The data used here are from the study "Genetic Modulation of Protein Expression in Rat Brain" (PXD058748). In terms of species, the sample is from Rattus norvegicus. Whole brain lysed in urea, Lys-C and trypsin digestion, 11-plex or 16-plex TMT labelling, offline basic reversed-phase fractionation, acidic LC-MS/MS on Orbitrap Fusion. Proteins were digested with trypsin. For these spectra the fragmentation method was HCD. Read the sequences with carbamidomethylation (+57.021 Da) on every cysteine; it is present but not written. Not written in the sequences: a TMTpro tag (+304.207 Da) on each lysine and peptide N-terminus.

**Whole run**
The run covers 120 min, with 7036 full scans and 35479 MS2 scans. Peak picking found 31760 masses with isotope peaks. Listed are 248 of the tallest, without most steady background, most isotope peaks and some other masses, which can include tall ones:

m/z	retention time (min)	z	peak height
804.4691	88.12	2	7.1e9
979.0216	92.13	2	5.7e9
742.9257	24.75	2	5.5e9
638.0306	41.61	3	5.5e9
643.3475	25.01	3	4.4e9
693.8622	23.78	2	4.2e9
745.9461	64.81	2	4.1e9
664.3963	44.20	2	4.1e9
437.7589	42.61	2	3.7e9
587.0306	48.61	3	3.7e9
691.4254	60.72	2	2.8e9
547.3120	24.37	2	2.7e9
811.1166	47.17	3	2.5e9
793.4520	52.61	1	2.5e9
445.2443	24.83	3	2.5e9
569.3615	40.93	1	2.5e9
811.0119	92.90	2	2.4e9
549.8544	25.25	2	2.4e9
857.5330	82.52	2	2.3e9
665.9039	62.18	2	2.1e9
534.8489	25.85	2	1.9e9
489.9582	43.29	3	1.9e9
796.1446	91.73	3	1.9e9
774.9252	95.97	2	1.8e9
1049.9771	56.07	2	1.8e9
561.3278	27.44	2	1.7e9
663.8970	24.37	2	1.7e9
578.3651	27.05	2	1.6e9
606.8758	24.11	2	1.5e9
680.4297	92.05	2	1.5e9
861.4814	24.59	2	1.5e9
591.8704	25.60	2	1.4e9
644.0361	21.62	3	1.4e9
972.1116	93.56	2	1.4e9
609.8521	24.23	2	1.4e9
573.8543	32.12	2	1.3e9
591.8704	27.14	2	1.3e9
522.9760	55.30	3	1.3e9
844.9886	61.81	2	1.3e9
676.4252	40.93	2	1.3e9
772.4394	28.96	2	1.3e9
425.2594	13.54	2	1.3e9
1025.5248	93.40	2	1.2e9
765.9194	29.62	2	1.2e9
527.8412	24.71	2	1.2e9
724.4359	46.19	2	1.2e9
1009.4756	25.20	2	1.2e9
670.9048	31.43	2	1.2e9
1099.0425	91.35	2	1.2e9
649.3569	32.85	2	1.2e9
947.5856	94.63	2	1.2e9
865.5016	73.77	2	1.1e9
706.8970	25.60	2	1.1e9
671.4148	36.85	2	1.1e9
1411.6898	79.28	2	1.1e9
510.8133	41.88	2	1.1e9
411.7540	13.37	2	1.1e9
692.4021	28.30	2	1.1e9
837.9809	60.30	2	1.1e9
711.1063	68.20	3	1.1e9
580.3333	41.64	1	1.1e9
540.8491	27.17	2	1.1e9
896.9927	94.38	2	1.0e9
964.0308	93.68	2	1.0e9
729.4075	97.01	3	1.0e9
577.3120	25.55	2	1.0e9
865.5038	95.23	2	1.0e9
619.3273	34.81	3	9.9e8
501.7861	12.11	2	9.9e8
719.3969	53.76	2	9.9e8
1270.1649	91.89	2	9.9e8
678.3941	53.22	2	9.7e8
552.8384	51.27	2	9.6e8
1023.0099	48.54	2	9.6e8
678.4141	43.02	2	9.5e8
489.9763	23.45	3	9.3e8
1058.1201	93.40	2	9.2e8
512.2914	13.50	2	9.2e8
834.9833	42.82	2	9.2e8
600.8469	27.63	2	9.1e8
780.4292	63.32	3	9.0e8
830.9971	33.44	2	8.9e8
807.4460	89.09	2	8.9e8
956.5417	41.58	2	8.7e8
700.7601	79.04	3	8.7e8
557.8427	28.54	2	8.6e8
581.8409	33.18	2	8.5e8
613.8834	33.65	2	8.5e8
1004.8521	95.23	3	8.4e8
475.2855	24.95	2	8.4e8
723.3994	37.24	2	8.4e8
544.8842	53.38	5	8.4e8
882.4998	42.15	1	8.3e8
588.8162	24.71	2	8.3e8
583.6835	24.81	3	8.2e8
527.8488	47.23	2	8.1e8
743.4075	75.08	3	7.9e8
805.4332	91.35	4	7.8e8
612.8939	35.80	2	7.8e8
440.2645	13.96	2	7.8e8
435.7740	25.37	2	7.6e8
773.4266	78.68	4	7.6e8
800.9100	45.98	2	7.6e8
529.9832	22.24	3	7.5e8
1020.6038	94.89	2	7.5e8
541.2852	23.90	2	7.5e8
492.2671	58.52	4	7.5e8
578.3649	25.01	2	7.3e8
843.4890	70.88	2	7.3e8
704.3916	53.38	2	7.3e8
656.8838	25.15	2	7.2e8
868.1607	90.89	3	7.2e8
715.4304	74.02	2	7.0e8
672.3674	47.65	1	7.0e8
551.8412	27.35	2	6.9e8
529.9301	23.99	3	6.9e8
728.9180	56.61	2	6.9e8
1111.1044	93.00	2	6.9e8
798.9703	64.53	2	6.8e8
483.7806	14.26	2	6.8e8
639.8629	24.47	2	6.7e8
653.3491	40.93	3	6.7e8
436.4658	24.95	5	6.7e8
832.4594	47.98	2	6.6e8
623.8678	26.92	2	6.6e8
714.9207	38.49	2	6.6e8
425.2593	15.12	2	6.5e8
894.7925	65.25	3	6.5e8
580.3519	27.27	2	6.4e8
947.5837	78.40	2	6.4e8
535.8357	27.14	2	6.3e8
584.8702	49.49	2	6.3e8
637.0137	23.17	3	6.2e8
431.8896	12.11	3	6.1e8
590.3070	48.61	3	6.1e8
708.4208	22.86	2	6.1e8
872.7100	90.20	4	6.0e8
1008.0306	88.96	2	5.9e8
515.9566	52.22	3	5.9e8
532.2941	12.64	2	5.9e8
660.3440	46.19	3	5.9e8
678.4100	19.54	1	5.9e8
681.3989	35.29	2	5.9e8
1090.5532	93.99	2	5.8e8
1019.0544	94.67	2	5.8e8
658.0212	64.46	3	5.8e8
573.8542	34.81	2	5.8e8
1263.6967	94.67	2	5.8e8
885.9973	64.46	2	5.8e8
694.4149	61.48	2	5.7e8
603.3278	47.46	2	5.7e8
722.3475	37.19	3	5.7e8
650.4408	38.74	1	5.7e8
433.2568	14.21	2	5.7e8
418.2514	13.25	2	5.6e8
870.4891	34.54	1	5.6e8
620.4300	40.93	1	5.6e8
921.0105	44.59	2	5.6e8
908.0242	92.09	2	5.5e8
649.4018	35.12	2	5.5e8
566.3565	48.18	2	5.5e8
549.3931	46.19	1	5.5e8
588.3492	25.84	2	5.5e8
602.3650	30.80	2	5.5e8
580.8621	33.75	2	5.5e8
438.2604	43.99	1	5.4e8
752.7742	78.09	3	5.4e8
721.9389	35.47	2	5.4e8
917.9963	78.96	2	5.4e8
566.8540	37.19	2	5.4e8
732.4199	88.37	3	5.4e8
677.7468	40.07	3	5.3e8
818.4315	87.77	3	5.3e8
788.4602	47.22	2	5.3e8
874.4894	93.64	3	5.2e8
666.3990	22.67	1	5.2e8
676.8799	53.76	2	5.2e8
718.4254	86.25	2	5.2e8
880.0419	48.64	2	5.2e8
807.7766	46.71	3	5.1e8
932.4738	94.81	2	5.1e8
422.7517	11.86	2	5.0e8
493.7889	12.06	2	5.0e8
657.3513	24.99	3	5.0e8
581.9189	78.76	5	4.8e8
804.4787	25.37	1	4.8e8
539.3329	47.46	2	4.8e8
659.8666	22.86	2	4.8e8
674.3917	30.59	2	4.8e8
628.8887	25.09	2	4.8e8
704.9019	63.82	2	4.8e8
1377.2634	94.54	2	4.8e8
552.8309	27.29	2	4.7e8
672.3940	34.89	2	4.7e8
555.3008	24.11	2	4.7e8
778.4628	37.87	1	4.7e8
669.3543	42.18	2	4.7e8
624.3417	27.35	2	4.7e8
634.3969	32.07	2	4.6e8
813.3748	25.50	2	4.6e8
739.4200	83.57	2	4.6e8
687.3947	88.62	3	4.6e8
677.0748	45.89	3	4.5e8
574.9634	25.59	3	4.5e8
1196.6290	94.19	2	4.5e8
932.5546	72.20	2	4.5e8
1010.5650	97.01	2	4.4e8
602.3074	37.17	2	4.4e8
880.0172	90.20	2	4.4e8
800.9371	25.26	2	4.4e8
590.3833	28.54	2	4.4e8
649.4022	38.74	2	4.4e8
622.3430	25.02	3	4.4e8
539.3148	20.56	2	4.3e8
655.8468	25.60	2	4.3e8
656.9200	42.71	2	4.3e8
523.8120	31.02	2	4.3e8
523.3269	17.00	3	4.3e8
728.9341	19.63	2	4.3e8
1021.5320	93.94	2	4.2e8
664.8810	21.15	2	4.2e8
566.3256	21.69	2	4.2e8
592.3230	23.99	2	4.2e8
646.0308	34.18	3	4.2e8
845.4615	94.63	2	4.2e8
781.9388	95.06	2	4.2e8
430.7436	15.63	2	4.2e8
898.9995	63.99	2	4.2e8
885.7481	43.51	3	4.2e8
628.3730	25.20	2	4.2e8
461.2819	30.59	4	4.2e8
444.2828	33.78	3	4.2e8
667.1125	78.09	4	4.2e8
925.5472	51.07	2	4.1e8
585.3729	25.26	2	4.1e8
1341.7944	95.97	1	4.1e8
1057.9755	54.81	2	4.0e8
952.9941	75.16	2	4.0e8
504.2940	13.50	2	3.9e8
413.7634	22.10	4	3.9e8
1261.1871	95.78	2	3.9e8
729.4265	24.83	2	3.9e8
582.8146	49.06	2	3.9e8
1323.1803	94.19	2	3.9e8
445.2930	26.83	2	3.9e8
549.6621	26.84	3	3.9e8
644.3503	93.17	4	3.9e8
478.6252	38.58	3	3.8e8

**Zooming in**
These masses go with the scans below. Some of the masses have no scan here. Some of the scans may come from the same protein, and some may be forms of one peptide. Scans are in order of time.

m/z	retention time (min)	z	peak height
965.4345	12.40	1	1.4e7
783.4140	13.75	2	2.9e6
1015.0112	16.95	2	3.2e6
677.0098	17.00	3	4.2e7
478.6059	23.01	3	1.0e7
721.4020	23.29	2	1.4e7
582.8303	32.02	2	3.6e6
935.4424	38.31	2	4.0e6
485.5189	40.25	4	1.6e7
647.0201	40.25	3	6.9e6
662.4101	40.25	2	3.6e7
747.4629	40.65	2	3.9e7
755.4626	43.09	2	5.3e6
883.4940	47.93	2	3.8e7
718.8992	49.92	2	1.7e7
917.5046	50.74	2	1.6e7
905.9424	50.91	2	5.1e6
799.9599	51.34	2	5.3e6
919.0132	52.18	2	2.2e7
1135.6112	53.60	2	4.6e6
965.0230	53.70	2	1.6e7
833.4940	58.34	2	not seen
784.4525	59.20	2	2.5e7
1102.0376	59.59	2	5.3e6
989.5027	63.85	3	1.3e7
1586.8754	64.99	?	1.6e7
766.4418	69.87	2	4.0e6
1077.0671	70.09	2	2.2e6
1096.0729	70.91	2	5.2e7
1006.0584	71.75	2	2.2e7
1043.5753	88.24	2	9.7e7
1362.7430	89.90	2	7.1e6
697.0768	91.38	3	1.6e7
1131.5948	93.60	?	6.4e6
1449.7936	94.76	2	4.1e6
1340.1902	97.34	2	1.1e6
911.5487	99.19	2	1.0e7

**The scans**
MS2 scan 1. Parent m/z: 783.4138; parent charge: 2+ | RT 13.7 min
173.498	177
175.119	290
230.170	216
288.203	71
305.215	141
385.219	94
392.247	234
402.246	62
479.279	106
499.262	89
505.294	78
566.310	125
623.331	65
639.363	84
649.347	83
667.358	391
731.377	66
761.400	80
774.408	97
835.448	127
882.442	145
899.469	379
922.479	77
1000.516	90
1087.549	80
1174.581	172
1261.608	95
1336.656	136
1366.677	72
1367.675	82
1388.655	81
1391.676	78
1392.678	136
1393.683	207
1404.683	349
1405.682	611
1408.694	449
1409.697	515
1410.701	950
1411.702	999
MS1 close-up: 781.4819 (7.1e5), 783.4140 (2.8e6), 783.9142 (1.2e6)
Peak labels: 175.12 y1, 288.20 y2, 305.22 intact tag, 385.22 y3-NH3, 392.25 b1, 402.25 y3, 479.28 b2, 499.26 y4-NH3, 566.31 b3, 639.36 a4, 649.35 b4-H2O, 667.36 b4, 731.38 y6, 774.41 precursor-H2O(2+), 835.45 b6, 882.44 y8-NH3, 899.47 y8, 922.48 b7, 1000.52 y9, 1087.55 y10, 1174.58 y11, 1261.61 b10-NH3
Suggested sequence: SSSTPASQNNLR, 99%
Protein: ADP-ribosylation factor-like protein 2-binding protein (Arl2bp, Q4V8C5)

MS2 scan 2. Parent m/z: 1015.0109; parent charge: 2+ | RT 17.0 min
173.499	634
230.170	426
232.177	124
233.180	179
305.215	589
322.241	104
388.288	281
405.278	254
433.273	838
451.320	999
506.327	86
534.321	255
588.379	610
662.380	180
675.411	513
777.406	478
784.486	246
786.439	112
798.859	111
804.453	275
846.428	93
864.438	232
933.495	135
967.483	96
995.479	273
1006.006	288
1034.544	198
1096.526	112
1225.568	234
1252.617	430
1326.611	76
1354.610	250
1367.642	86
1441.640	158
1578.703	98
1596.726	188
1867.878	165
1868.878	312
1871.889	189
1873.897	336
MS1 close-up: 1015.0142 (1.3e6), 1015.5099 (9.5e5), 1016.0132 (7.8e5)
Peak labels: 305.22 intact tag, 405.28 a1, 433.27 b1, 451.32 y1, 506.33 a2, 534.32 b2, 588.38 y2, 662.38 b3, 675.41 y3, 777.41 b4, 786.44 y4-H2O, 804.45 y4, 846.43 b5-H2O, 864.44 b5, 933.50 y5, 967.48 a6, 995.48 b6, 1006.01 precursor-H2O(2+), 1034.54 y6, 1096.53 b7, 1225.57 b8, 1252.62 y8, 1326.61 a9, 1354.61 b9, 1367.64 y9, 1441.64 b10, 1578.70 b11
Suggested sequence: QTQDSMTEESHK, 99%
Protein: SPARC-like protein 1 (Sparcl1, P24054)

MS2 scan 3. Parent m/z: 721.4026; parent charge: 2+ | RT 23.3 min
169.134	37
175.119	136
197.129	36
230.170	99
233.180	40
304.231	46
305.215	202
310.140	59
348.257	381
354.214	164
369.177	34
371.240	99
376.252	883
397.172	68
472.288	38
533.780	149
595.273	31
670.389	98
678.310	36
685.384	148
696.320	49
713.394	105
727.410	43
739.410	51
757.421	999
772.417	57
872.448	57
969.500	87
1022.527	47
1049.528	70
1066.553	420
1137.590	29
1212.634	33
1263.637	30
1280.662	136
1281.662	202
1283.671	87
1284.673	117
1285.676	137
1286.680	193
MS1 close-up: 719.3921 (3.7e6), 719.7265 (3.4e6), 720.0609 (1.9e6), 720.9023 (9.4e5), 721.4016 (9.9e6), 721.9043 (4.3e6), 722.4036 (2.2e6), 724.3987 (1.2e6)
Peak labels: 169.13 internal PV-CO, 175.12 y1, 197.13 internal PV, 305.22 intact tag, 310.14 internal PPD, 348.26 a1, 354.21 y3-NH3, 371.24 y3, 376.25 b1, 397.17 internal PPDS, 472.29 y4, 533.78 y10(2+), 595.27 internal PPDSPT, 670.39 y6, 685.38 b4, 739.41 y7-H2O, 757.42 y7, 772.42 b5, 872.45 y8, 969.50 y9, 1049.53 y10-NH3, 1066.55 y10
Suggested sequence: APPDSPTTPVR, 99%
Protein: non-specific serine/threonine protein kinase (Ttbk1, A0A8I5ZQS3)

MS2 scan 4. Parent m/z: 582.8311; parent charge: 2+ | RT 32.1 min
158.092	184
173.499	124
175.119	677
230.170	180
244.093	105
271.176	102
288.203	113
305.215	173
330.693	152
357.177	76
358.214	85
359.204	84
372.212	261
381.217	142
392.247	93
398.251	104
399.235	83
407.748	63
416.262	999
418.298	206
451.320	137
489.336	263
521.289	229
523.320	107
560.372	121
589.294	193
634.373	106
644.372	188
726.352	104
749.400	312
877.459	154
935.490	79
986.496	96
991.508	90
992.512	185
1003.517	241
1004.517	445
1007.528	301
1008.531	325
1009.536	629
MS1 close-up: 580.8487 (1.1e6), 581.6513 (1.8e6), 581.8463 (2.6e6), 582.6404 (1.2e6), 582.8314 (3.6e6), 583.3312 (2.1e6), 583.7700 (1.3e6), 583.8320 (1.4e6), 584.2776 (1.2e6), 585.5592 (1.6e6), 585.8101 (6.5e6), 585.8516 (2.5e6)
Peak labels: 158.09 y1-NH3, 175.12 y1, 271.18 y2-NH3, 288.20 y2, 305.22 intact tag, 357.18 internal LDQ, 392.25 b1, 398.25 y3-H2O, 399.24 y3-NH3, 416.26 y3, 521.29 b2, 634.37 b3, 644.37 y5, 749.40 b4, 877.46 b5
Suggested sequence: SELDQLR, 99%
Protein: Guanine nucleotide-binding protein G(I)/G(S)/G(T) subunit beta-1 (Gnb1, P54311)

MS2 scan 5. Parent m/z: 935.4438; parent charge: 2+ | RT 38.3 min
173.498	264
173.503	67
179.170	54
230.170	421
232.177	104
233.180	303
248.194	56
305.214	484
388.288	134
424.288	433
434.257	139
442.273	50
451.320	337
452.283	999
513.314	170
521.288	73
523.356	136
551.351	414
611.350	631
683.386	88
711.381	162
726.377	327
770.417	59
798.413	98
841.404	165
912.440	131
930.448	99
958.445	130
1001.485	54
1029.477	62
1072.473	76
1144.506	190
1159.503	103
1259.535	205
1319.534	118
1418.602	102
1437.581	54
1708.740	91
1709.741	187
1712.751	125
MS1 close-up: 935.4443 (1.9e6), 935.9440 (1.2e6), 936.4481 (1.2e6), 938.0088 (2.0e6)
Peak labels: 305.21 intact tag, 424.29 a1, 451.32 y1, 452.28 b1, 523.36 a2, 551.35 b2, 611.35 y2, 683.39 a3, 711.38 b3, 726.38 y3, 770.42 a4, 798.41 b4, 841.40 y4, 912.44 y5, 930.45 a5, 958.45 b5, 1001.49 a6, 1029.48 b6, 1072.47 y6, 1144.51 b7, 1159.50 y7, 1259.54 b8, 1319.53 y8, 1418.60 y9
Suggested sequence: FVCSCADDCK, 99%
Protein: Ectonucleotide pyrophosphatase/phosphodiesterase family member 1 (Enpp1, Q924C3)

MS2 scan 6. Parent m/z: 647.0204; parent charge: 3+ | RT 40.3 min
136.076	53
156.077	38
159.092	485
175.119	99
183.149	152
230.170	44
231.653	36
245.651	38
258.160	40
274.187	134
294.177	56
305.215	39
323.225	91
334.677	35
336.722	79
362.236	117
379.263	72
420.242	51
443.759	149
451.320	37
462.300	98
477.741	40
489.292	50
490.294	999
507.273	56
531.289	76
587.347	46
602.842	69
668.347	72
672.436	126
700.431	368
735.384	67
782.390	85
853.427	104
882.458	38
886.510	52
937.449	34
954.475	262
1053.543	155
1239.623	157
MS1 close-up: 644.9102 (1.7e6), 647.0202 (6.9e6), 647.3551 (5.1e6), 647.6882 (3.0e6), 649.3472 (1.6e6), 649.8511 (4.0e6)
Peak labels: 159.09 immonium W, 175.12 y1, 274.19 y2, 305.22 intact tag, 334.68 y5(2+), 362.24 b1, 462.30 a2, 477.74 y8(2+), 490.29 b2, 531.29 y4, 587.35 b3, 668.35 y5, 672.44 a4, 700.43 b4, 782.39 y6, 853.43 y7, 886.51 b5, 937.45 y8-NH3, 954.48 y8, 1053.54 y9, 1239.62 y10
Suggested sequence: GQPIWVTANHQEVR, 99%
Protein: Ectonucleotide pyrophosphatase/phosphodiesterase family member 1 (Enpp1, Q924C3)

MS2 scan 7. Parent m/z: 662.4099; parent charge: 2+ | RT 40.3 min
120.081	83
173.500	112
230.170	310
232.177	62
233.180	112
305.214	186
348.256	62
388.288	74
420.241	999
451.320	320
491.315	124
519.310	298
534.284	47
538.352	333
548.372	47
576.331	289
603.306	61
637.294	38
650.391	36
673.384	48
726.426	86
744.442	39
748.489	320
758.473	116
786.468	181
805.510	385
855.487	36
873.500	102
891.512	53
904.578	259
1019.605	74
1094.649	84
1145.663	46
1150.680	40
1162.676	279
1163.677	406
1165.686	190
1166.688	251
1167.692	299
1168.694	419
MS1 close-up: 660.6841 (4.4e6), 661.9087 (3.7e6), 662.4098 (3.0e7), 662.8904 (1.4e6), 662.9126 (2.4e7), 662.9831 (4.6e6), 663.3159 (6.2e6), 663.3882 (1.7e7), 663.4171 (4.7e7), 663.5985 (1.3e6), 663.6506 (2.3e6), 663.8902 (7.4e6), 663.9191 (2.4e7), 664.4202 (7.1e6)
Peak labels: 305.21 intact tag, 420.24 b1, 451.32 y1, 491.32 a2, 519.31 b2, 538.35 y2, 576.33 b3, 673.38 b4, 748.49 y4, 758.47 a5, 786.47 b5, 805.51 y5, 855.49 b6-H2O, 873.50 b6, 904.58 y6
Suggested sequence: DVGPLSK, 99%
Protein: receptor protein-tyrosine kinase (Epha4, D3ZZK3)

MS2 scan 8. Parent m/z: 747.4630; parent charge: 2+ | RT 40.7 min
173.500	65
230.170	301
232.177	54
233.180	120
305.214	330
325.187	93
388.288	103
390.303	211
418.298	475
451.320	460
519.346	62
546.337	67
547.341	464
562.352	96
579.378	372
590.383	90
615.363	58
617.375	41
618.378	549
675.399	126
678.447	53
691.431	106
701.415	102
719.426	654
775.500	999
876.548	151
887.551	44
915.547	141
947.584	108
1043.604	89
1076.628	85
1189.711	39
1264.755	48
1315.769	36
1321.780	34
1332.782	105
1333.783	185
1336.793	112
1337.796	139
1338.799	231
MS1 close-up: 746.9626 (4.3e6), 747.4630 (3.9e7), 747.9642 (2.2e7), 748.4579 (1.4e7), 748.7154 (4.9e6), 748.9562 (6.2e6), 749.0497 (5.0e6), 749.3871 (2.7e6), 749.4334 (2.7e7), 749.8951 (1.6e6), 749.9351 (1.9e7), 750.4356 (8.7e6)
Peak labels: 305.21 intact tag, 325.19 internal PVQ, 390.30 a1, 418.30 b1, 451.32 y1, 519.35 a2, 547.34 b2, 562.35 y2-NH3, 579.38 y2, 590.38 a3, 618.38 b3, 678.45 y3, 691.43 a4, 701.42 b4-H2O, 719.43 b4, 775.50 y4, 876.55 y5, 887.55 a6, 915.55 b6, 947.58 y6, 1043.60 b7, 1076.63 y7
Suggested sequence: LEATPVQK, 99%
Protein: MAP7 domain containing 1 (Map7d1, A0A8I6AMK3)

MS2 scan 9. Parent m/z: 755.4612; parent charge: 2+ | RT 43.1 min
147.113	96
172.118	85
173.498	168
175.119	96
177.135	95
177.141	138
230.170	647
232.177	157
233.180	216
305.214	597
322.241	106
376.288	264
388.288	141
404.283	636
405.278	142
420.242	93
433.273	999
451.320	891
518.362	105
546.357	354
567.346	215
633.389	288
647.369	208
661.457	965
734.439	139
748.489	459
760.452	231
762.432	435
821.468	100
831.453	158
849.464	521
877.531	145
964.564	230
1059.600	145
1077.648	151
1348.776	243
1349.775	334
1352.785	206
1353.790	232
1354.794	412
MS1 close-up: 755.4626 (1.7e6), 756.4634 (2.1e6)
Peak labels: 305.21 intact tag, 405.28 a1, 433.27 b1, 451.32 y1, 518.36 a2, 546.36 b2, 633.39 b3, 661.46 y3, 734.44 a4, 748.49 y4, 762.43 b4, 821.47 a5, 831.45 b5-H2O, 849.46 b5, 877.53 y5, 964.56 y6, 1059.60 b7, 1077.65 y7
Suggested sequence: QLSESPLK, 99%
Protein: Ectonucleotide pyrophosphatase/phosphodiesterase family member 1 (Enpp1, Q924C3)

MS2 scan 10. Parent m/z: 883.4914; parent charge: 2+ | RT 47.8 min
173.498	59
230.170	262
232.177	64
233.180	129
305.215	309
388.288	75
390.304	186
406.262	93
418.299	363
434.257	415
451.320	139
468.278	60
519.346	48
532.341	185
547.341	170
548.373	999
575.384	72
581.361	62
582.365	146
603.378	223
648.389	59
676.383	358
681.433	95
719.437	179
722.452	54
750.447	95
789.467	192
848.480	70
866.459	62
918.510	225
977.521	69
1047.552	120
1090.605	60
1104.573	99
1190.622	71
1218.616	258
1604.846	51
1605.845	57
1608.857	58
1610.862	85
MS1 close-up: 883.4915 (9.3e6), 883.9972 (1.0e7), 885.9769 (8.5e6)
Peak labels: 305.22 intact tag, 406.26 a1, 434.26 b1, 451.32 y1, 519.35 a2, 547.34 b2, 548.37 y2, 648.39 a3, 676.38 b3, 719.44 y4, 789.47 b4, 848.48 y5, 918.51 b5, 977.52 y6, 1047.55 b6, 1090.61 y7, 1104.57 b7, 1190.62 a8, 1218.62 b8
Suggested sequence: ELELEEGNPK, 99%
Protein: 17S U2 SnRNP complex component HTATSF1 (Htatsf1, A6KSQ2)

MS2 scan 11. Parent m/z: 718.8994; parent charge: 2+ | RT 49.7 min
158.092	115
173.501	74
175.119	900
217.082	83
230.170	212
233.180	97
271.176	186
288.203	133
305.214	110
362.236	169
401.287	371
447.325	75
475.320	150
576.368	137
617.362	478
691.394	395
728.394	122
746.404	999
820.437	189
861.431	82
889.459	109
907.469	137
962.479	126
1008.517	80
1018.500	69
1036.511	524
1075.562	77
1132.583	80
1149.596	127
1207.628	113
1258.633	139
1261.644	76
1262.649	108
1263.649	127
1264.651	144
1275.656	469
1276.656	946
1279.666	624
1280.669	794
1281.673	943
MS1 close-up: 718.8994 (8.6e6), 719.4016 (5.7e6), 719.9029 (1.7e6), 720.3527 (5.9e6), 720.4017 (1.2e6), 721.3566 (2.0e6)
Peak labels: 158.09 y1-NH3, 175.12 y1, 217.08 internal TD, 271.18 y2-NH3, 288.20 y2, 305.21 intact tag, 362.24 b1, 401.29 y3, 447.33 a2, 475.32 b2, 576.37 b3, 617.36 y5, 691.39 b4, 728.39 y6-H2O, 746.40 y6, 820.44 b5, 861.43 y7, 889.46 b6-H2O, 907.47 b6, 962.48 y8, 1008.52 a7, 1018.50 b7-H2O, 1036.51 b7, 1075.56 y9, 1149.60 b8
Suggested sequence: GLTDESEILR, 99%
Protein: HID1 domain containing (Hid1, D4A0C3)

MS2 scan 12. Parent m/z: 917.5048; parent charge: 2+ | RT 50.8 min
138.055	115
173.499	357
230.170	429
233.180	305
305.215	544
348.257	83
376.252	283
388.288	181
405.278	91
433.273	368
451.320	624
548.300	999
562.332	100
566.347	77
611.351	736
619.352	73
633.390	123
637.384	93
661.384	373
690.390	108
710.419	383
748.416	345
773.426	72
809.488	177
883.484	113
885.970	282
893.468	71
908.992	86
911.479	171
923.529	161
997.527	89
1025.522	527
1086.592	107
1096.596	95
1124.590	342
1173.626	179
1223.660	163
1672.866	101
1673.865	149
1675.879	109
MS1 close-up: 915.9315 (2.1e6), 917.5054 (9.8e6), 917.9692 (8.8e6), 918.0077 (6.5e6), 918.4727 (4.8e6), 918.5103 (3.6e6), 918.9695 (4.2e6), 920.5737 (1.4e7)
Peak labels: 305.22 intact tag, 405.28 a1, 433.27 b1, 451.32 y1, 548.30 b2, 611.35 y2, 633.39 a3, 661.38 b3, 710.42 y3, 748.42 b4, 809.49 y4, 883.48 a5, 893.47 b5-H2O, 908.99 precursor-NH3(2+), 911.48 b5, 923.53 y5, 997.53 a6, 1025.52 b6, 1086.59 y6, 1096.60 a7, 1124.59 b7, 1173.63 y7, 1223.66 b8
Suggested sequence: QDISYNVVCK, 99%
Protein: receptor protein-tyrosine kinase (Epha4, D3ZZK3)

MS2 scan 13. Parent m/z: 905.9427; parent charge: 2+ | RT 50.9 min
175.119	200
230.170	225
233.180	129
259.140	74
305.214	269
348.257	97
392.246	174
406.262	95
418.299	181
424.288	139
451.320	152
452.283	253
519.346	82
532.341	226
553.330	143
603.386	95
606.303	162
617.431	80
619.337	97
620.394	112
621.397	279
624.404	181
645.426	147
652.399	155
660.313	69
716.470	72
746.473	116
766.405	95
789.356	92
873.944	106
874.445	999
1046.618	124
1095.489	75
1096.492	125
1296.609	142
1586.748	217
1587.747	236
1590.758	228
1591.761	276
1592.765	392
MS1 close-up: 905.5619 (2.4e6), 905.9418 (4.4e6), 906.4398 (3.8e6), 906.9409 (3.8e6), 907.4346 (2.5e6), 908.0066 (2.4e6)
Peak labels: 175.12 y1, 259.14 y2-NH3, 305.21 intact tag, 424.29 a1, 452.28 b1, 553.33 b2, 606.30 y5, 624.40 a3, 652.40 b3, 873.94 precursor-CH4SO(2+), 1095.49 y9-CH4SO
Suggested sequence: FTVM[+15.9949]YNEQMATR, 85%; something else, 15%
Protein: Thiol methyltransferase 1A (Tmt1a, Q3KRE2)

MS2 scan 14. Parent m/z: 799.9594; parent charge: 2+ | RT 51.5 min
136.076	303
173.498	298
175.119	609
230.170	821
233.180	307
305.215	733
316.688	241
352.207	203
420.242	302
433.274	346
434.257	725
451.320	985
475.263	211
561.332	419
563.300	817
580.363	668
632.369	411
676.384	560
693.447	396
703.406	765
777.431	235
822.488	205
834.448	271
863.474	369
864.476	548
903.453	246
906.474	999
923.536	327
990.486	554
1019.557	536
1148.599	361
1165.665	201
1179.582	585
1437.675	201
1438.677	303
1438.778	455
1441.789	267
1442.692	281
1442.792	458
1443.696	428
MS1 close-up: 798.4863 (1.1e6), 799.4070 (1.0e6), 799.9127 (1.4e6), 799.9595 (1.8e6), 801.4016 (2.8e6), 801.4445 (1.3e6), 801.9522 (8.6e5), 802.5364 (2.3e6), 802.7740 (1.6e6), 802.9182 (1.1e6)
Peak labels: 305.22 intact tag, 434.26 b1, 451.32 y1, 563.30 b2, 580.36 y2, 676.38 b3, 693.45 y3, 777.43 b4, 822.49 y4, 906.47 b5, 923.54 y5, 1019.56 b6, 1148.60 b7, 1165.67 y7
Suggested sequence: EELTEIEK, 99%
Protein: Gamma-tubulin complex component (Tubgcp5, A6KD27)

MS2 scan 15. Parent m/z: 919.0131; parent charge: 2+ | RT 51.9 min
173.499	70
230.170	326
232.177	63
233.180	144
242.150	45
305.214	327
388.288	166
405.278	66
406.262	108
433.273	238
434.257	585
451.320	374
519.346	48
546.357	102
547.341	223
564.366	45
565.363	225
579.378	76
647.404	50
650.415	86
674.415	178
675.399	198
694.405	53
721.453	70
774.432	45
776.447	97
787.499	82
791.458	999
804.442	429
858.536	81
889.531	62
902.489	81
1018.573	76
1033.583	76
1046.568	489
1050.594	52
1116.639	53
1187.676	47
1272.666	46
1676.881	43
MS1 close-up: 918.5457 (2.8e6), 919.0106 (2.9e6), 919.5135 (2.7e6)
Peak labels: 242.15 internal LQ, 305.21 intact tag, 406.26 a1, 434.26 b1, 451.32 y1, 519.35 a2, 547.34 b2, 565.36 y2, 647.40 a3, 675.40 b3, 694.41 y3, 774.43 y4-NH3, 776.45 a4, 791.46 y4, 804.44 b4, 902.49 y5-H2O, 1018.57 a6, 1033.58 y6, 1046.57 b6, 1272.67 b8
Suggested sequence: ELQELEPENK, 99%
Protein: Geranylgeranyl transferase type-2 subunit alpha (Rabggta, Q08602)
Likely also present: QLQLAQEAAQK (2+, m/z 918.54): 546.36 b2, 579.38 y2, 650.42 y3, 674.42 b3, 721.45 y4, 787.50 b4, 858.54 b5

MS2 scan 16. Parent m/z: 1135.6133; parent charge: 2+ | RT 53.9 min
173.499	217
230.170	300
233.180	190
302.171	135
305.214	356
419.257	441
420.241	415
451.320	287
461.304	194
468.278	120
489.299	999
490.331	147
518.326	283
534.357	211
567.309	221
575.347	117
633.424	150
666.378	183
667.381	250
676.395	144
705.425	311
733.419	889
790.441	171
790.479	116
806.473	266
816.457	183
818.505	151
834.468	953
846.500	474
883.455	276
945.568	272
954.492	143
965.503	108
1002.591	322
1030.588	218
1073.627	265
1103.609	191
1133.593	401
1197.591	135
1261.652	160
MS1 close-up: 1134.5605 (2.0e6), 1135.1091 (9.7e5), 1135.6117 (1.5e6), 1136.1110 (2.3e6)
Peak labels: 305.21 intact tag, 419.26 b1, 451.32 y1, 490.33 a2, 518.33 b2, 534.36 y2-CH4SO, 575.35 b3, 633.42 y3-CH4SO, 676.40 b4, 705.43 a5, 733.42 b5, 818.51 a6, 846.50 b6, 945.57 b7, 965.50 y6-CH4SO, 1002.59 b8, 1073.63 b9, 1103.61 precursor-CH4SO(2+), 1133.59 y8-CH4SO, 1197.59 y8, 1261.65 y10-CH4SO
Suggested sequence: NVGTGLVGAPACGDVM[+15.9949]K, 99%
Protein: Iron-sulfur cluster assembly enzyme ISCU (Iscu, F6T7V8)

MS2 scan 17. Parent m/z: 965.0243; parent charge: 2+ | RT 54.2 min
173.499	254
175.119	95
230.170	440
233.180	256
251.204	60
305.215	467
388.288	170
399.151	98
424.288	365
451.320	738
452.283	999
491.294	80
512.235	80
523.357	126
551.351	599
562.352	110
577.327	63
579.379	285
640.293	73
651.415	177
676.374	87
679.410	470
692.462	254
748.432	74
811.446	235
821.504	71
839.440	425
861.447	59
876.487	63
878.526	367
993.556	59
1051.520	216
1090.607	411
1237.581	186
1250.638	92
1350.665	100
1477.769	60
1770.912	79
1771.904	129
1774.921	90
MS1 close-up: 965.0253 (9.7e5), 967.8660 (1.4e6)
Peak labels: 305.22 intact tag, 399.15 internal PDGE, 424.29 a1, 451.32 y1, 452.28 b1, 512.24 internal PDGEL, 523.36 a2, 551.35 b2, 562.35 y2-NH3, 579.38 y2, 640.29 internal PDGELQ, 651.42 a3, 679.41 b3, 692.46 y3, 811.45 a4, 821.50 y4, 839.44 b4, 878.53 y5, 993.56 y6, 1051.52 b6, 1090.61 y7, 1237.58 b8, 1250.64 y8, 1350.67 b9, 1477.77 y10
Suggested sequence: FVQCPDGELQK, 99%
Protein: RuvB-like helicase (Ruvbl2, A0A8I6AAZ0)

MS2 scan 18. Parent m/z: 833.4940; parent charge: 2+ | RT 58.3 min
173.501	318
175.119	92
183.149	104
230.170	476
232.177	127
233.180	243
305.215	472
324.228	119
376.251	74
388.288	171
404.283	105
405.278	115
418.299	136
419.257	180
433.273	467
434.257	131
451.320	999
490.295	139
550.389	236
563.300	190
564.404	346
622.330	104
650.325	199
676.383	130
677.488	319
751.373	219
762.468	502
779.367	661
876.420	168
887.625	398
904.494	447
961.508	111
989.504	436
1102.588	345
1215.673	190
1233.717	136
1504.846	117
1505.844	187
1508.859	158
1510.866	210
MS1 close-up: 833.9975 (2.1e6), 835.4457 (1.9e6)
Peak labels: 305.22 intact tag, 324.23 internal PIL, 405.28 a1, 433.27 b1, 451.32 y1, 490.30 b2, 564.40 y2, 622.33 a3, 650.33 b3, 677.49 y3, 751.37 a4, 779.37 b4, 876.42 b5, 887.63 y5, 961.51 a6, 989.50 b6, 1102.59 b7, 1215.67 b8, 1233.72 y8
Suggested sequence: QGCEPILIK, 99%
Protein: Secreted frizzled-related protein 3 (Frzb, A6HMM9)

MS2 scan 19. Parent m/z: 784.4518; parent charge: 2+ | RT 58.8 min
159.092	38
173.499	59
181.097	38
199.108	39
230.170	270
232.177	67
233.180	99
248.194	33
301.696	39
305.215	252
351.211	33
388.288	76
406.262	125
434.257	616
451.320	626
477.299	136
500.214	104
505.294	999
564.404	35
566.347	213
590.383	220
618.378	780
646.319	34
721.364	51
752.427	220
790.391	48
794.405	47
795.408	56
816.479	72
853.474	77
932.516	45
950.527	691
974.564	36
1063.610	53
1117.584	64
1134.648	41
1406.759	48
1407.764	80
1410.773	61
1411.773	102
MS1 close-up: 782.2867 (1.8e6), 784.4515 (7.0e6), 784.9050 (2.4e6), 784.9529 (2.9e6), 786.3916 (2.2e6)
Peak labels: 159.09 immonium W, 181.10 internal PT-H2O, 199.11 internal PT, 305.22 intact tag, 406.26 a1, 434.26 b1, 451.32 y1, 477.30 a2, 500.21 internal PTWD, 505.29 b2, 566.35 y2, 590.38 a3, 618.38 b3, 752.43 y3, 816.48 b5, 853.47 y4, 932.52 y5-H2O, 950.53 y5, 1063.61 y6, 1117.58 b7, 1134.65 y7
Suggested sequence: EALPTWDK, 99%
Protein: COP9 signalosome complex subunit 4 (Cops4, Q68FS2)

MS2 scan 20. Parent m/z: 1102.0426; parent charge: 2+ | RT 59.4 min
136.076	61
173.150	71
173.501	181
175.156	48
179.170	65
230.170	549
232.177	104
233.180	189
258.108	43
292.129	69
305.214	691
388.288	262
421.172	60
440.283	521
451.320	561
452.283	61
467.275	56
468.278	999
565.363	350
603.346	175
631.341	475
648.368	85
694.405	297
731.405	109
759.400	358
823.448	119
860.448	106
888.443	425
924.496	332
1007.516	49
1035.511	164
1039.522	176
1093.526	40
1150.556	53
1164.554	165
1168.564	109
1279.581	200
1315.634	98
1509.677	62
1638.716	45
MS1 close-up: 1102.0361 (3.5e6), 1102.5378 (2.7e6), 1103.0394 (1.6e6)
Peak labels: 136.08 immonium Y, 258.11 internal QE, 292.13 internal YQ, 305.21 intact tag, 421.17 internal YQE, 440.28 a1, 451.32 y1, 468.28 b1, 565.36 y2, 603.35 a2, 631.34 b2, 694.41 y3, 731.41 a3, 759.40 b3, 823.45 y4, 860.45 a4, 888.44 b4, 924.50 y5, 1007.52 a5, 1035.51 b5, 1039.52 y6, 1093.53 precursor-NH3(2+), 1150.56 y7-H2O, 1164.55 b6, 1168.56 y7, 1279.58 b7, 1315.63 y8, 1509.68 b9, 1638.72 b10
Suggested sequence: YYQEFEDTEENK, 99%
Protein: ADP-ribosylation factor-like protein 2-binding protein (Arl2bp, Q4V8C5)

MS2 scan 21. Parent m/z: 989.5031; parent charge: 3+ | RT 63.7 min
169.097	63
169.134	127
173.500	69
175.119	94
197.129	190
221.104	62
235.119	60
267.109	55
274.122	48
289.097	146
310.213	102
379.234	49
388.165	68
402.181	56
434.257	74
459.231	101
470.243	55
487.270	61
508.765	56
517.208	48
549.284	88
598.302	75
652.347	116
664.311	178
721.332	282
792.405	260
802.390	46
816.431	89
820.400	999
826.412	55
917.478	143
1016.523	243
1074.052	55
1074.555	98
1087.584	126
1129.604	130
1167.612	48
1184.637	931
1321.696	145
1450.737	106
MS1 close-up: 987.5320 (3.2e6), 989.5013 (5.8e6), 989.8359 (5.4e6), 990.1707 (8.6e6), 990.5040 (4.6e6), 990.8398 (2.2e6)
Peak labels: 169.10 internal PA, 169.13 internal VP-CO, 175.12 y1, 197.13 internal VP, 235.12 internal HP, 267.11 internal EH, 274.12 internal IC, 289.10 internal CQ, 310.21 internal PVI, 388.17 internal CQV, 402.18 internal ICQ, 434.26 b1, 470.24 internal PVIC, 517.21 internal CQVE, 549.28 b2, 598.30 internal PVICQ, 652.35 y12-H2O(2+), 664.31 b3, 721.33 b4, 792.41 a5, 802.39 b5-H2O, 816.43 y7, 820.40 b5, 917.48 y8, 1016.52 b7, 1074.05 y19(2+), 1074.56 y19(2+) 13C, 1087.58 y10, 1129.60 b8, 1167.61 y11-NH3, 1184.64 y11, 1321.70 y12, 1450.74 y13
Suggested sequence: EDDGVPVICQVEHPAVTGNLQTQR, 99%
Protein: Cell adhesion molecule 1 (Cadm1, Q6AYP5)

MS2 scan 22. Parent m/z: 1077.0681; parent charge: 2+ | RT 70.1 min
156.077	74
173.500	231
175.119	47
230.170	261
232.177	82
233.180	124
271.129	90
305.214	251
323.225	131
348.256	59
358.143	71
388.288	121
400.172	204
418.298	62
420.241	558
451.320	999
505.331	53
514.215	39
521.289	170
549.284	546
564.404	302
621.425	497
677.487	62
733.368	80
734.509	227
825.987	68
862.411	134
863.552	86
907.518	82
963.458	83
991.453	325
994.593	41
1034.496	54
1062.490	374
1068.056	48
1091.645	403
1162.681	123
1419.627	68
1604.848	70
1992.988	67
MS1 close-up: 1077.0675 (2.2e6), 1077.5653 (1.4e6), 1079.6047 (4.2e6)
Peak labels: 305.21 intact tag, 358.14 internal PME, 420.24 b1, 451.32 y1, 514.22 internal PSEEA, 521.29 a2, 549.28 b2, 564.40 y2, 621.43 y3, 733.37 b4, 734.51 y4, 862.41 b5, 863.55 y5, 963.46 a6, 991.45 b6, 994.59 y6, 1034.50 a7, 1062.49 b7, 1068.06 precursor-H2O(2+), 1091.65 y7, 1162.68 y8, 1419.63 b10, 1604.85 y12
Suggested sequence: DEPSEEAPMELGLK, 99%
Protein: Amyloid beta precursor protein binding family B member 1 (Apbb1, P46933)

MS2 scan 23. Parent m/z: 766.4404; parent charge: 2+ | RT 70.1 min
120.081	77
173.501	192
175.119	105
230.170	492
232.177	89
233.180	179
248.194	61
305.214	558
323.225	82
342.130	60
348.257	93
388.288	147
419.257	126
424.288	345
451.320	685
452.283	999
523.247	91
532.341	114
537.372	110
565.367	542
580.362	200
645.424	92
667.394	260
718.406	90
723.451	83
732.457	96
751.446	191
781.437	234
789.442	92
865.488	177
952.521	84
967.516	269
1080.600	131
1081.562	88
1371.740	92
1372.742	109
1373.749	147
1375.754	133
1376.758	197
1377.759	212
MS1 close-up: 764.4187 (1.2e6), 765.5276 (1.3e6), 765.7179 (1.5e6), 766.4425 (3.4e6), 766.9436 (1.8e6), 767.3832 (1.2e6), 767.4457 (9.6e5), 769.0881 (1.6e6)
Peak labels: 120.08 immonium F, 305.21 intact tag, 424.29 a1, 451.32 y1, 452.28 b1, 537.37 a2, 565.37 b2, 580.36 y2, 667.39 y3, 723.45 a3, 751.45 b3, 781.44 y4, 865.49 b4, 952.52 b5, 967.52 y5, 1080.60 y6, 1081.56 b6
Suggested sequence: FIWNSEK, 99%
Protein: Sodium/potassium-transporting ATPase subunit beta-1 (Atp1b1, P07340)

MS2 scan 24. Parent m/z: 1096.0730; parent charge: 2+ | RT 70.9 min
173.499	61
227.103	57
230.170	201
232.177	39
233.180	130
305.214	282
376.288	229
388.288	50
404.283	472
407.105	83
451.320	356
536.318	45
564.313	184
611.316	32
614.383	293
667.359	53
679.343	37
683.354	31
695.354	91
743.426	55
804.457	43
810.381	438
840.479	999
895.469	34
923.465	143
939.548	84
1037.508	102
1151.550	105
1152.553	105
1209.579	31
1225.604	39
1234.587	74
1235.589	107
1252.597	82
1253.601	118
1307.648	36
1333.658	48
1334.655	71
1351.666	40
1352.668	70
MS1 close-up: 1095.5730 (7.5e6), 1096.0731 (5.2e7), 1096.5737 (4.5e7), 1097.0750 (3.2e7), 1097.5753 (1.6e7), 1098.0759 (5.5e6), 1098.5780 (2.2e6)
Peak labels: 227.10 internal PE, 305.21 intact tag, 376.29 a1, 404.28 b1, 407.11 internal CMD, 451.32 y1, 536.32 a2, 564.31 b2, 614.38 y2, 667.36 a3, 695.35 b3, 743.43 y3, 810.38 b4, 840.48 y4, 895.47 a5, 923.47 b5, 939.55 y5, 1037.51 b6, 1151.55 b7, 1152.55 b7 13C, 1234.59 b8-H2O, 1235.59 b8-H2O 13C, 1252.60 b8, 1253.60 b8 13C, 1333.66 b9-H2O, 1334.66 b9-H2O 13C, 1351.67 b9
Suggested sequence: VCMDLNNTVPEYK, 99%
Protein: Guanine deaminase (Gda, Q9WTT6)

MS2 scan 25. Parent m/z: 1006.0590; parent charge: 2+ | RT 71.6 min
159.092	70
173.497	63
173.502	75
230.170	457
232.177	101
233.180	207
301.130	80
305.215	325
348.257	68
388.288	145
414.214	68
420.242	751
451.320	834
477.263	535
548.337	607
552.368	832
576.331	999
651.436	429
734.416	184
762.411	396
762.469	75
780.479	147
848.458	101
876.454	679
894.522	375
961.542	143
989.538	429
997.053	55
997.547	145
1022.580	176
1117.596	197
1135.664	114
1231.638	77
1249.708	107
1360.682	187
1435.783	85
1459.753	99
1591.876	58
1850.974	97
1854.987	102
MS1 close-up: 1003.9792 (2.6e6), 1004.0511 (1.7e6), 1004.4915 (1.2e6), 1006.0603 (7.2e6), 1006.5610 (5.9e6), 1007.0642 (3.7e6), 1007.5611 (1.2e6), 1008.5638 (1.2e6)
Peak labels: 159.09 immonium W, 301.13 internal WN, 305.22 intact tag, 414.21 internal WNL, 420.24 b1, 451.32 y1, 477.26 b2, 548.34 a3, 552.37 y2, 576.33 b3, 651.44 y3, 734.42 a4, 762.41 b4, 762.47 y4-H2O, 780.48 y4, 848.46 a5, 876.45 b5, 894.52 y5, 961.54 a6, 989.54 b6, 997.05 precursor-H2O(2+), 997.55 precursor-NH3(2+), 1022.58 y6, 1117.60 b7, 1135.66 y7, 1231.64 b8, 1249.71 y8, 1360.68 b9, 1435.78 y9, 1459.75 b10, 1591.88 y11
Suggested sequence: DGVWNLQNEVTK, 99%
Protein: Pre-mRNA-processing-splicing factor 8 (Prpf8, G3V6H2)

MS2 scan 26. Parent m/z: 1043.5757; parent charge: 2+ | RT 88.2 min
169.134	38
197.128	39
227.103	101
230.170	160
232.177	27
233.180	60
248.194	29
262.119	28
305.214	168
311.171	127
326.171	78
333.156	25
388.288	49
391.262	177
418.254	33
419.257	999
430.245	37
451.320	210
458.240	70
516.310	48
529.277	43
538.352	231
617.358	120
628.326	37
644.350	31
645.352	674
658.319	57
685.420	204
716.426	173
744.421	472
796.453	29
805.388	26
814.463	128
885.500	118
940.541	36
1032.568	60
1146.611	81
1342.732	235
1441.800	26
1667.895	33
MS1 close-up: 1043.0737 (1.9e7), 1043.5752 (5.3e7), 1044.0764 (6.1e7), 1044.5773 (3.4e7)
Peak labels: 169.13 internal VP-CO, 197.13 internal VP, 227.10 internal PE, 262.12 internal NF, 305.21 intact tag, 311.17 internal PVN, 326.17 internal PEV, 333.16 internal NFA, 391.26 a1, 419.26 b1, 451.32 y1, 458.24 internal PVNF, 516.31 b2, 529.28 internal PVNFA, 538.35 y2, 617.36 a3, 628.33 b3-NH3, 645.35 b3, 658.32 internal PVNFAE, 685.42 y3, 716.43 a4, 744.42 b4, 796.45 y4-H2O, 814.46 y4, 885.50 y5, 940.54 b6, 1032.57 y6, 1146.61 y7, 1342.73 y9, 1441.80 y10, 1667.90 y12
Suggested sequence: NPEVPVNFAEFSK, 99%
Protein: High mobility group box 3 like 1 (Hmgb3, A0A0G2JVF5)

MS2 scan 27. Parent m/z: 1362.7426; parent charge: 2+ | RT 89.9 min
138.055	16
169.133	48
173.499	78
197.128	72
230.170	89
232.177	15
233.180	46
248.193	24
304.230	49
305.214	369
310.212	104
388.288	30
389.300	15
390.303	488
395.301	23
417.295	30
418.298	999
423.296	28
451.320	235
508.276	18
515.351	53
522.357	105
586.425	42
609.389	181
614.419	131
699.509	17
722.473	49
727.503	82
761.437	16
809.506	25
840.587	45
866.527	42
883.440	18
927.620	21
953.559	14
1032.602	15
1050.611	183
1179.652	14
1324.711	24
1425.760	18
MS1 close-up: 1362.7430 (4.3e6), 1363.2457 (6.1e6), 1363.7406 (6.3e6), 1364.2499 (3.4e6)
Peak labels: 169.13 internal PV-CO, 197.13 internal PV, 305.21 intact tag, 310.21 internal PVL, 390.30 a1, 418.30 b1, 423.30 internal PVLL, 451.32 y1, 515.35 b2, 522.36 y2, 586.43 a3, 609.39 y3, 614.42 b3, 699.51 a4, 722.47 y4, 727.50 b4, 809.51 y5, 840.59 b5, 866.53 y6, 927.62 b6, 953.56 y7, 1032.60 y8-H2O, 1050.61 y8, 1179.65 y9
Suggested sequence: IPVLLSEEDTGSEPSGSLSAK, 99%
Protein: non-specific serine/threonine protein kinase (Ttbk1, A0A8I5ZQS3)

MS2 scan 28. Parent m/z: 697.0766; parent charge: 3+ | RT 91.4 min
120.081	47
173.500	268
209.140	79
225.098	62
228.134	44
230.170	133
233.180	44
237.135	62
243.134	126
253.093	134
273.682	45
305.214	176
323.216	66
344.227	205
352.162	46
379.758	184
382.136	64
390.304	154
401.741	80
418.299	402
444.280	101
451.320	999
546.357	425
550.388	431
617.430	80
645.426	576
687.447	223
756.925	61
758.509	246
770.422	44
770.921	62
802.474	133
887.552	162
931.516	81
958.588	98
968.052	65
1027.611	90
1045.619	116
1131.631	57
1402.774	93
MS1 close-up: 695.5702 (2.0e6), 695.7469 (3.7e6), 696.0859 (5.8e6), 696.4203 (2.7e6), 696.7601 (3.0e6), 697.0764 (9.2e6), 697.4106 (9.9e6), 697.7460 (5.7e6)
Peak labels: 209.14 internal HV-CO, 225.10 internal DH-CO, 228.13 internal QV, 237.14 internal HV, 243.13 internal LE, 253.09 internal DH, 305.21 intact tag, 344.23 y3(2+), 352.16 internal DHV, 382.14 internal EDH, 390.30 a1, 401.74 y4(2+), 418.30 b1, 451.32 y1, 546.36 b2, 550.39 y2, 617.43 a3, 645.43 b3, 687.45 y3, 758.51 b4, 770.42 b11(2+), 770.92 b11(2+) 13C, 802.47 y4, 887.55 b5, 931.52 y5, 958.59 b6, 1027.61 b7-H2O, 1045.62 b7, 1131.63 y7, 1402.77 b10
Suggested sequence: IQVLEASLEDHVK, 99%
Protein: Family with sequence similarity 184, member A (Fam184a, A0A8I5ZS46)

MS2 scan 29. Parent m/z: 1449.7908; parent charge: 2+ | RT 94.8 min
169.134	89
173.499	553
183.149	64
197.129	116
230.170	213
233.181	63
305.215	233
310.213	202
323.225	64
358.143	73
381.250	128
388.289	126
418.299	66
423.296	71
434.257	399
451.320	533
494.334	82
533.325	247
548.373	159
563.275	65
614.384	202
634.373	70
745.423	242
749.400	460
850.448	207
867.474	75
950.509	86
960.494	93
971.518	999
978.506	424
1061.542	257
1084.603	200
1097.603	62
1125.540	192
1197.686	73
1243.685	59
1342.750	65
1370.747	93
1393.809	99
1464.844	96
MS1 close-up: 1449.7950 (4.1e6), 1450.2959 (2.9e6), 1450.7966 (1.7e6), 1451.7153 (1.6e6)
Peak labels: 169.13 internal PV-CO, 197.13 internal PV, 305.22 intact tag, 310.21 internal PLV, 358.14 internal PEM, 381.25 internal PLVA, 423.30 internal PVIL, 434.26 b1, 451.32 y1, 533.33 b2, 614.38 y2, 634.37 b3, 745.42 y3, 749.40 b4, 850.45 b5, 950.51 a6, 960.49 b6-H2O, 971.52 y5, 978.51 b6, 1061.54 b7-CH4SO, 1084.60 y6, 1125.54 b7, 1197.69 y7, 1370.75 b10-CH4SO, 1393.81 y9, 1464.84 y10
Suggested sequence: EVTDTQM[+15.9949]PLVAPVILPEMYK, 99%
Protein: Importin 9 (Ipo9, D4A857)

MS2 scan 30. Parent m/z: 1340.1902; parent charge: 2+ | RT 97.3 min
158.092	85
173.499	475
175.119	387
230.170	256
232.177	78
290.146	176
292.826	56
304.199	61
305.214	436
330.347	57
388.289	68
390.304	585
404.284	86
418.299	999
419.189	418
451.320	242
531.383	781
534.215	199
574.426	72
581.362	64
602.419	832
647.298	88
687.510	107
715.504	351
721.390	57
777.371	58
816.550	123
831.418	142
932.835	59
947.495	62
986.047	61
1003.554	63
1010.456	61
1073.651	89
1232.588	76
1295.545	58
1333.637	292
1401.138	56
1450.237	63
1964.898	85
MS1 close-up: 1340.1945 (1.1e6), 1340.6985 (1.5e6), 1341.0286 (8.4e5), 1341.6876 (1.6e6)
Peak labels: 158.09 y1-NH3, 175.12 y1, 290.15 y2, 305.21 intact tag, 390.30 a1, 418.30 b1, 419.19 y3, 531.38 b2, 534.22 y4, 574.43 a3, 602.42 b3, 647.30 y5, 687.51 a4, 715.50 b4, 816.55 b5, 831.42 y7, 1073.65 b7, 1232.59 y10, 1333.64 y11, 1964.90 y17
Suggested sequence: LLAITQEASDTSWQALIDEDR, 99%
Protein: Sarcolemmal membrane-associated protein (Slmap, P0C219)

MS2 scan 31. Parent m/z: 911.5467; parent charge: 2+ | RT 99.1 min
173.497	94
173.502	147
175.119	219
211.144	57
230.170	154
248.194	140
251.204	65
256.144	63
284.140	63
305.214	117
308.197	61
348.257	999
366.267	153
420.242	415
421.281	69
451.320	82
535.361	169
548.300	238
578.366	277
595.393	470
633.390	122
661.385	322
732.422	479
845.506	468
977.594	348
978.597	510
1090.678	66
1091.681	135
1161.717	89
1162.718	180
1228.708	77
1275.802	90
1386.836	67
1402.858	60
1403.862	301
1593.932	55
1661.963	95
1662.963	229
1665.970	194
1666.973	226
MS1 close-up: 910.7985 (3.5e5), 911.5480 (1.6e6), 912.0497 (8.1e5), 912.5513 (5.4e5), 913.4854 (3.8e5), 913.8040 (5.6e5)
Peak labels: 175.12 y1, 211.14 internal LP, 256.14 internal PW-CO, 284.14 internal PW, 305.21 intact tag, 308.20 internal PPL, 420.24 b1, 421.28 internal PPLL, 548.30 b2, 578.37 y5-NH3, 595.39 y5, 633.39 a3, 661.39 b3, 732.42 b4, 845.51 b5, 977.59 y8, 1090.68 y9, 1161.72 y10, 1402.86 y12
Suggested sequence: DQLALPWVPPLLR, 99%
Protein: Coiled-coil domain-containing protein 22 (Ccdc22, P86182)

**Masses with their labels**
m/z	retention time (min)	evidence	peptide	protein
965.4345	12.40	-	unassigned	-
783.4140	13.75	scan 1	SSSTPASQNNLR	Arl2bp
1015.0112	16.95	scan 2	QTQDSMTEESHK	Sparcl1
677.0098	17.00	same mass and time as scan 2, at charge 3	QTQDSMTEESHK	Sparcl1
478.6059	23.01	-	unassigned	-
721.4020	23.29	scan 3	APPDSPTTPVR	Ttbk1
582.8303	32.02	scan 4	SELDQLR	Gnb1
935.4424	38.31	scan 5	FVCSCADDCK	Enpp1
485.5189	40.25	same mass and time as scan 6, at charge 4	GQPIWVTANHQEVR	Enpp1
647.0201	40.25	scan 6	GQPIWVTANHQEVR	Enpp1
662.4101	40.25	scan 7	DVGPLSK	Epha4
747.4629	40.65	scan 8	LEATPVQK	Map7d1
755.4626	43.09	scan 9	QLSESPLK	Enpp1
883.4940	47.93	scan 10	ELELEEGNPK	Htatsf1
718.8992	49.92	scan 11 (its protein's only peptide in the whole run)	GLTDESEILR	Hid1 (rests on one peptide)
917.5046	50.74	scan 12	QDISYNVVCK	Epha4
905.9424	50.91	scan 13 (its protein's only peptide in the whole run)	FTVM[+15.9949]YNEQMATR	Tmt1a (rests on one peptide)
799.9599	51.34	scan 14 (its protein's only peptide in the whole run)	EELTEIEK	Tubgcp5 (rests on one peptide)
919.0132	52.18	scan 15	ELQELEPENK	Rabggta
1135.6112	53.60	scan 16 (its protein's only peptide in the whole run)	NVGTGLVGAPACGDVM[+15.9949]K	Iscu (rests on one peptide)
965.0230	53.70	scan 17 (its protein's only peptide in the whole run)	FVQCPDGELQK	Ruvbl2 (rests on one peptide)
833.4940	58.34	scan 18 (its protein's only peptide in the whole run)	QGCEPILIK	Frzb (rests on one peptide)
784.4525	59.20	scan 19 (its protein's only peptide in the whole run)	EALPTWDK	Cops4 (rests on one peptide)
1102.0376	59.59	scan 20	YYQEFEDTEENK	Arl2bp
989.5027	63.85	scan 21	EDDGVPVICQVEHPAVTGNLQTQR	Cadm1
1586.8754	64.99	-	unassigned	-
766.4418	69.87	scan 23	FIWNSEK	Atp1b1
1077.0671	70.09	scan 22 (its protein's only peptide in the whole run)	DEPSEEAPMELGLK	Apbb1 (rests on one peptide)
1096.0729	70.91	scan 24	VCMDLNNTVPEYK	Gda
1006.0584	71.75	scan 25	DGVWNLQNEVTK	Prpf8
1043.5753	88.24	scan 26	NPEVPVNFAEFSK	Hmgb3
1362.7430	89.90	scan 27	IPVLLSEEDTGSEPSGSLSAK	Ttbk1
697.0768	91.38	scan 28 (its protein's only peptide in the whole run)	IQVLEASLEDHVK	Fam184a (rests on one peptide)
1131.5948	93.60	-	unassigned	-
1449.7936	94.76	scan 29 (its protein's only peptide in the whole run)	EVTDTQM[+15.9949]PLVAPVILPEMYK	Ipo9 (rests on one peptide)
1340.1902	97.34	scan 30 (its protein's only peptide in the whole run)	LLAITQEASDTSWQALIDEDR	Slmap (rests on one peptide)
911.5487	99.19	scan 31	DQLALPWVPPLLR	Ccdc22

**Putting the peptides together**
- Scans 1 and 20: 2 peptides of ADP-ribosylation factor-like protein 2-binding protein (Arl2bp, Q4V8C5). These scans cover residues 48-59 and 151-162 of its 163 residues.
- Scans 3 and 27: 2 peptides of non-specific serine/threonine protein kinase (Ttbk1, A0A8I5ZQS3). These scans cover residues 437-447 and 1141-1161 of its 1400 residues.
- Scans 5, 6 and 9: 3 peptides of Ectonucleotide pyrophosphatase/phosphodiesterase family member 1 (Enpp1, Q924C3). These scans cover residues 144-153, 285-298 and 821-828 of its 906 residues.
- Scans 7 and 12: 2 peptides of receptor protein-tyrosine kinase (Epha4, D3ZZK3). These scans cover residues 172-178 and 358-367 of its 986 residues.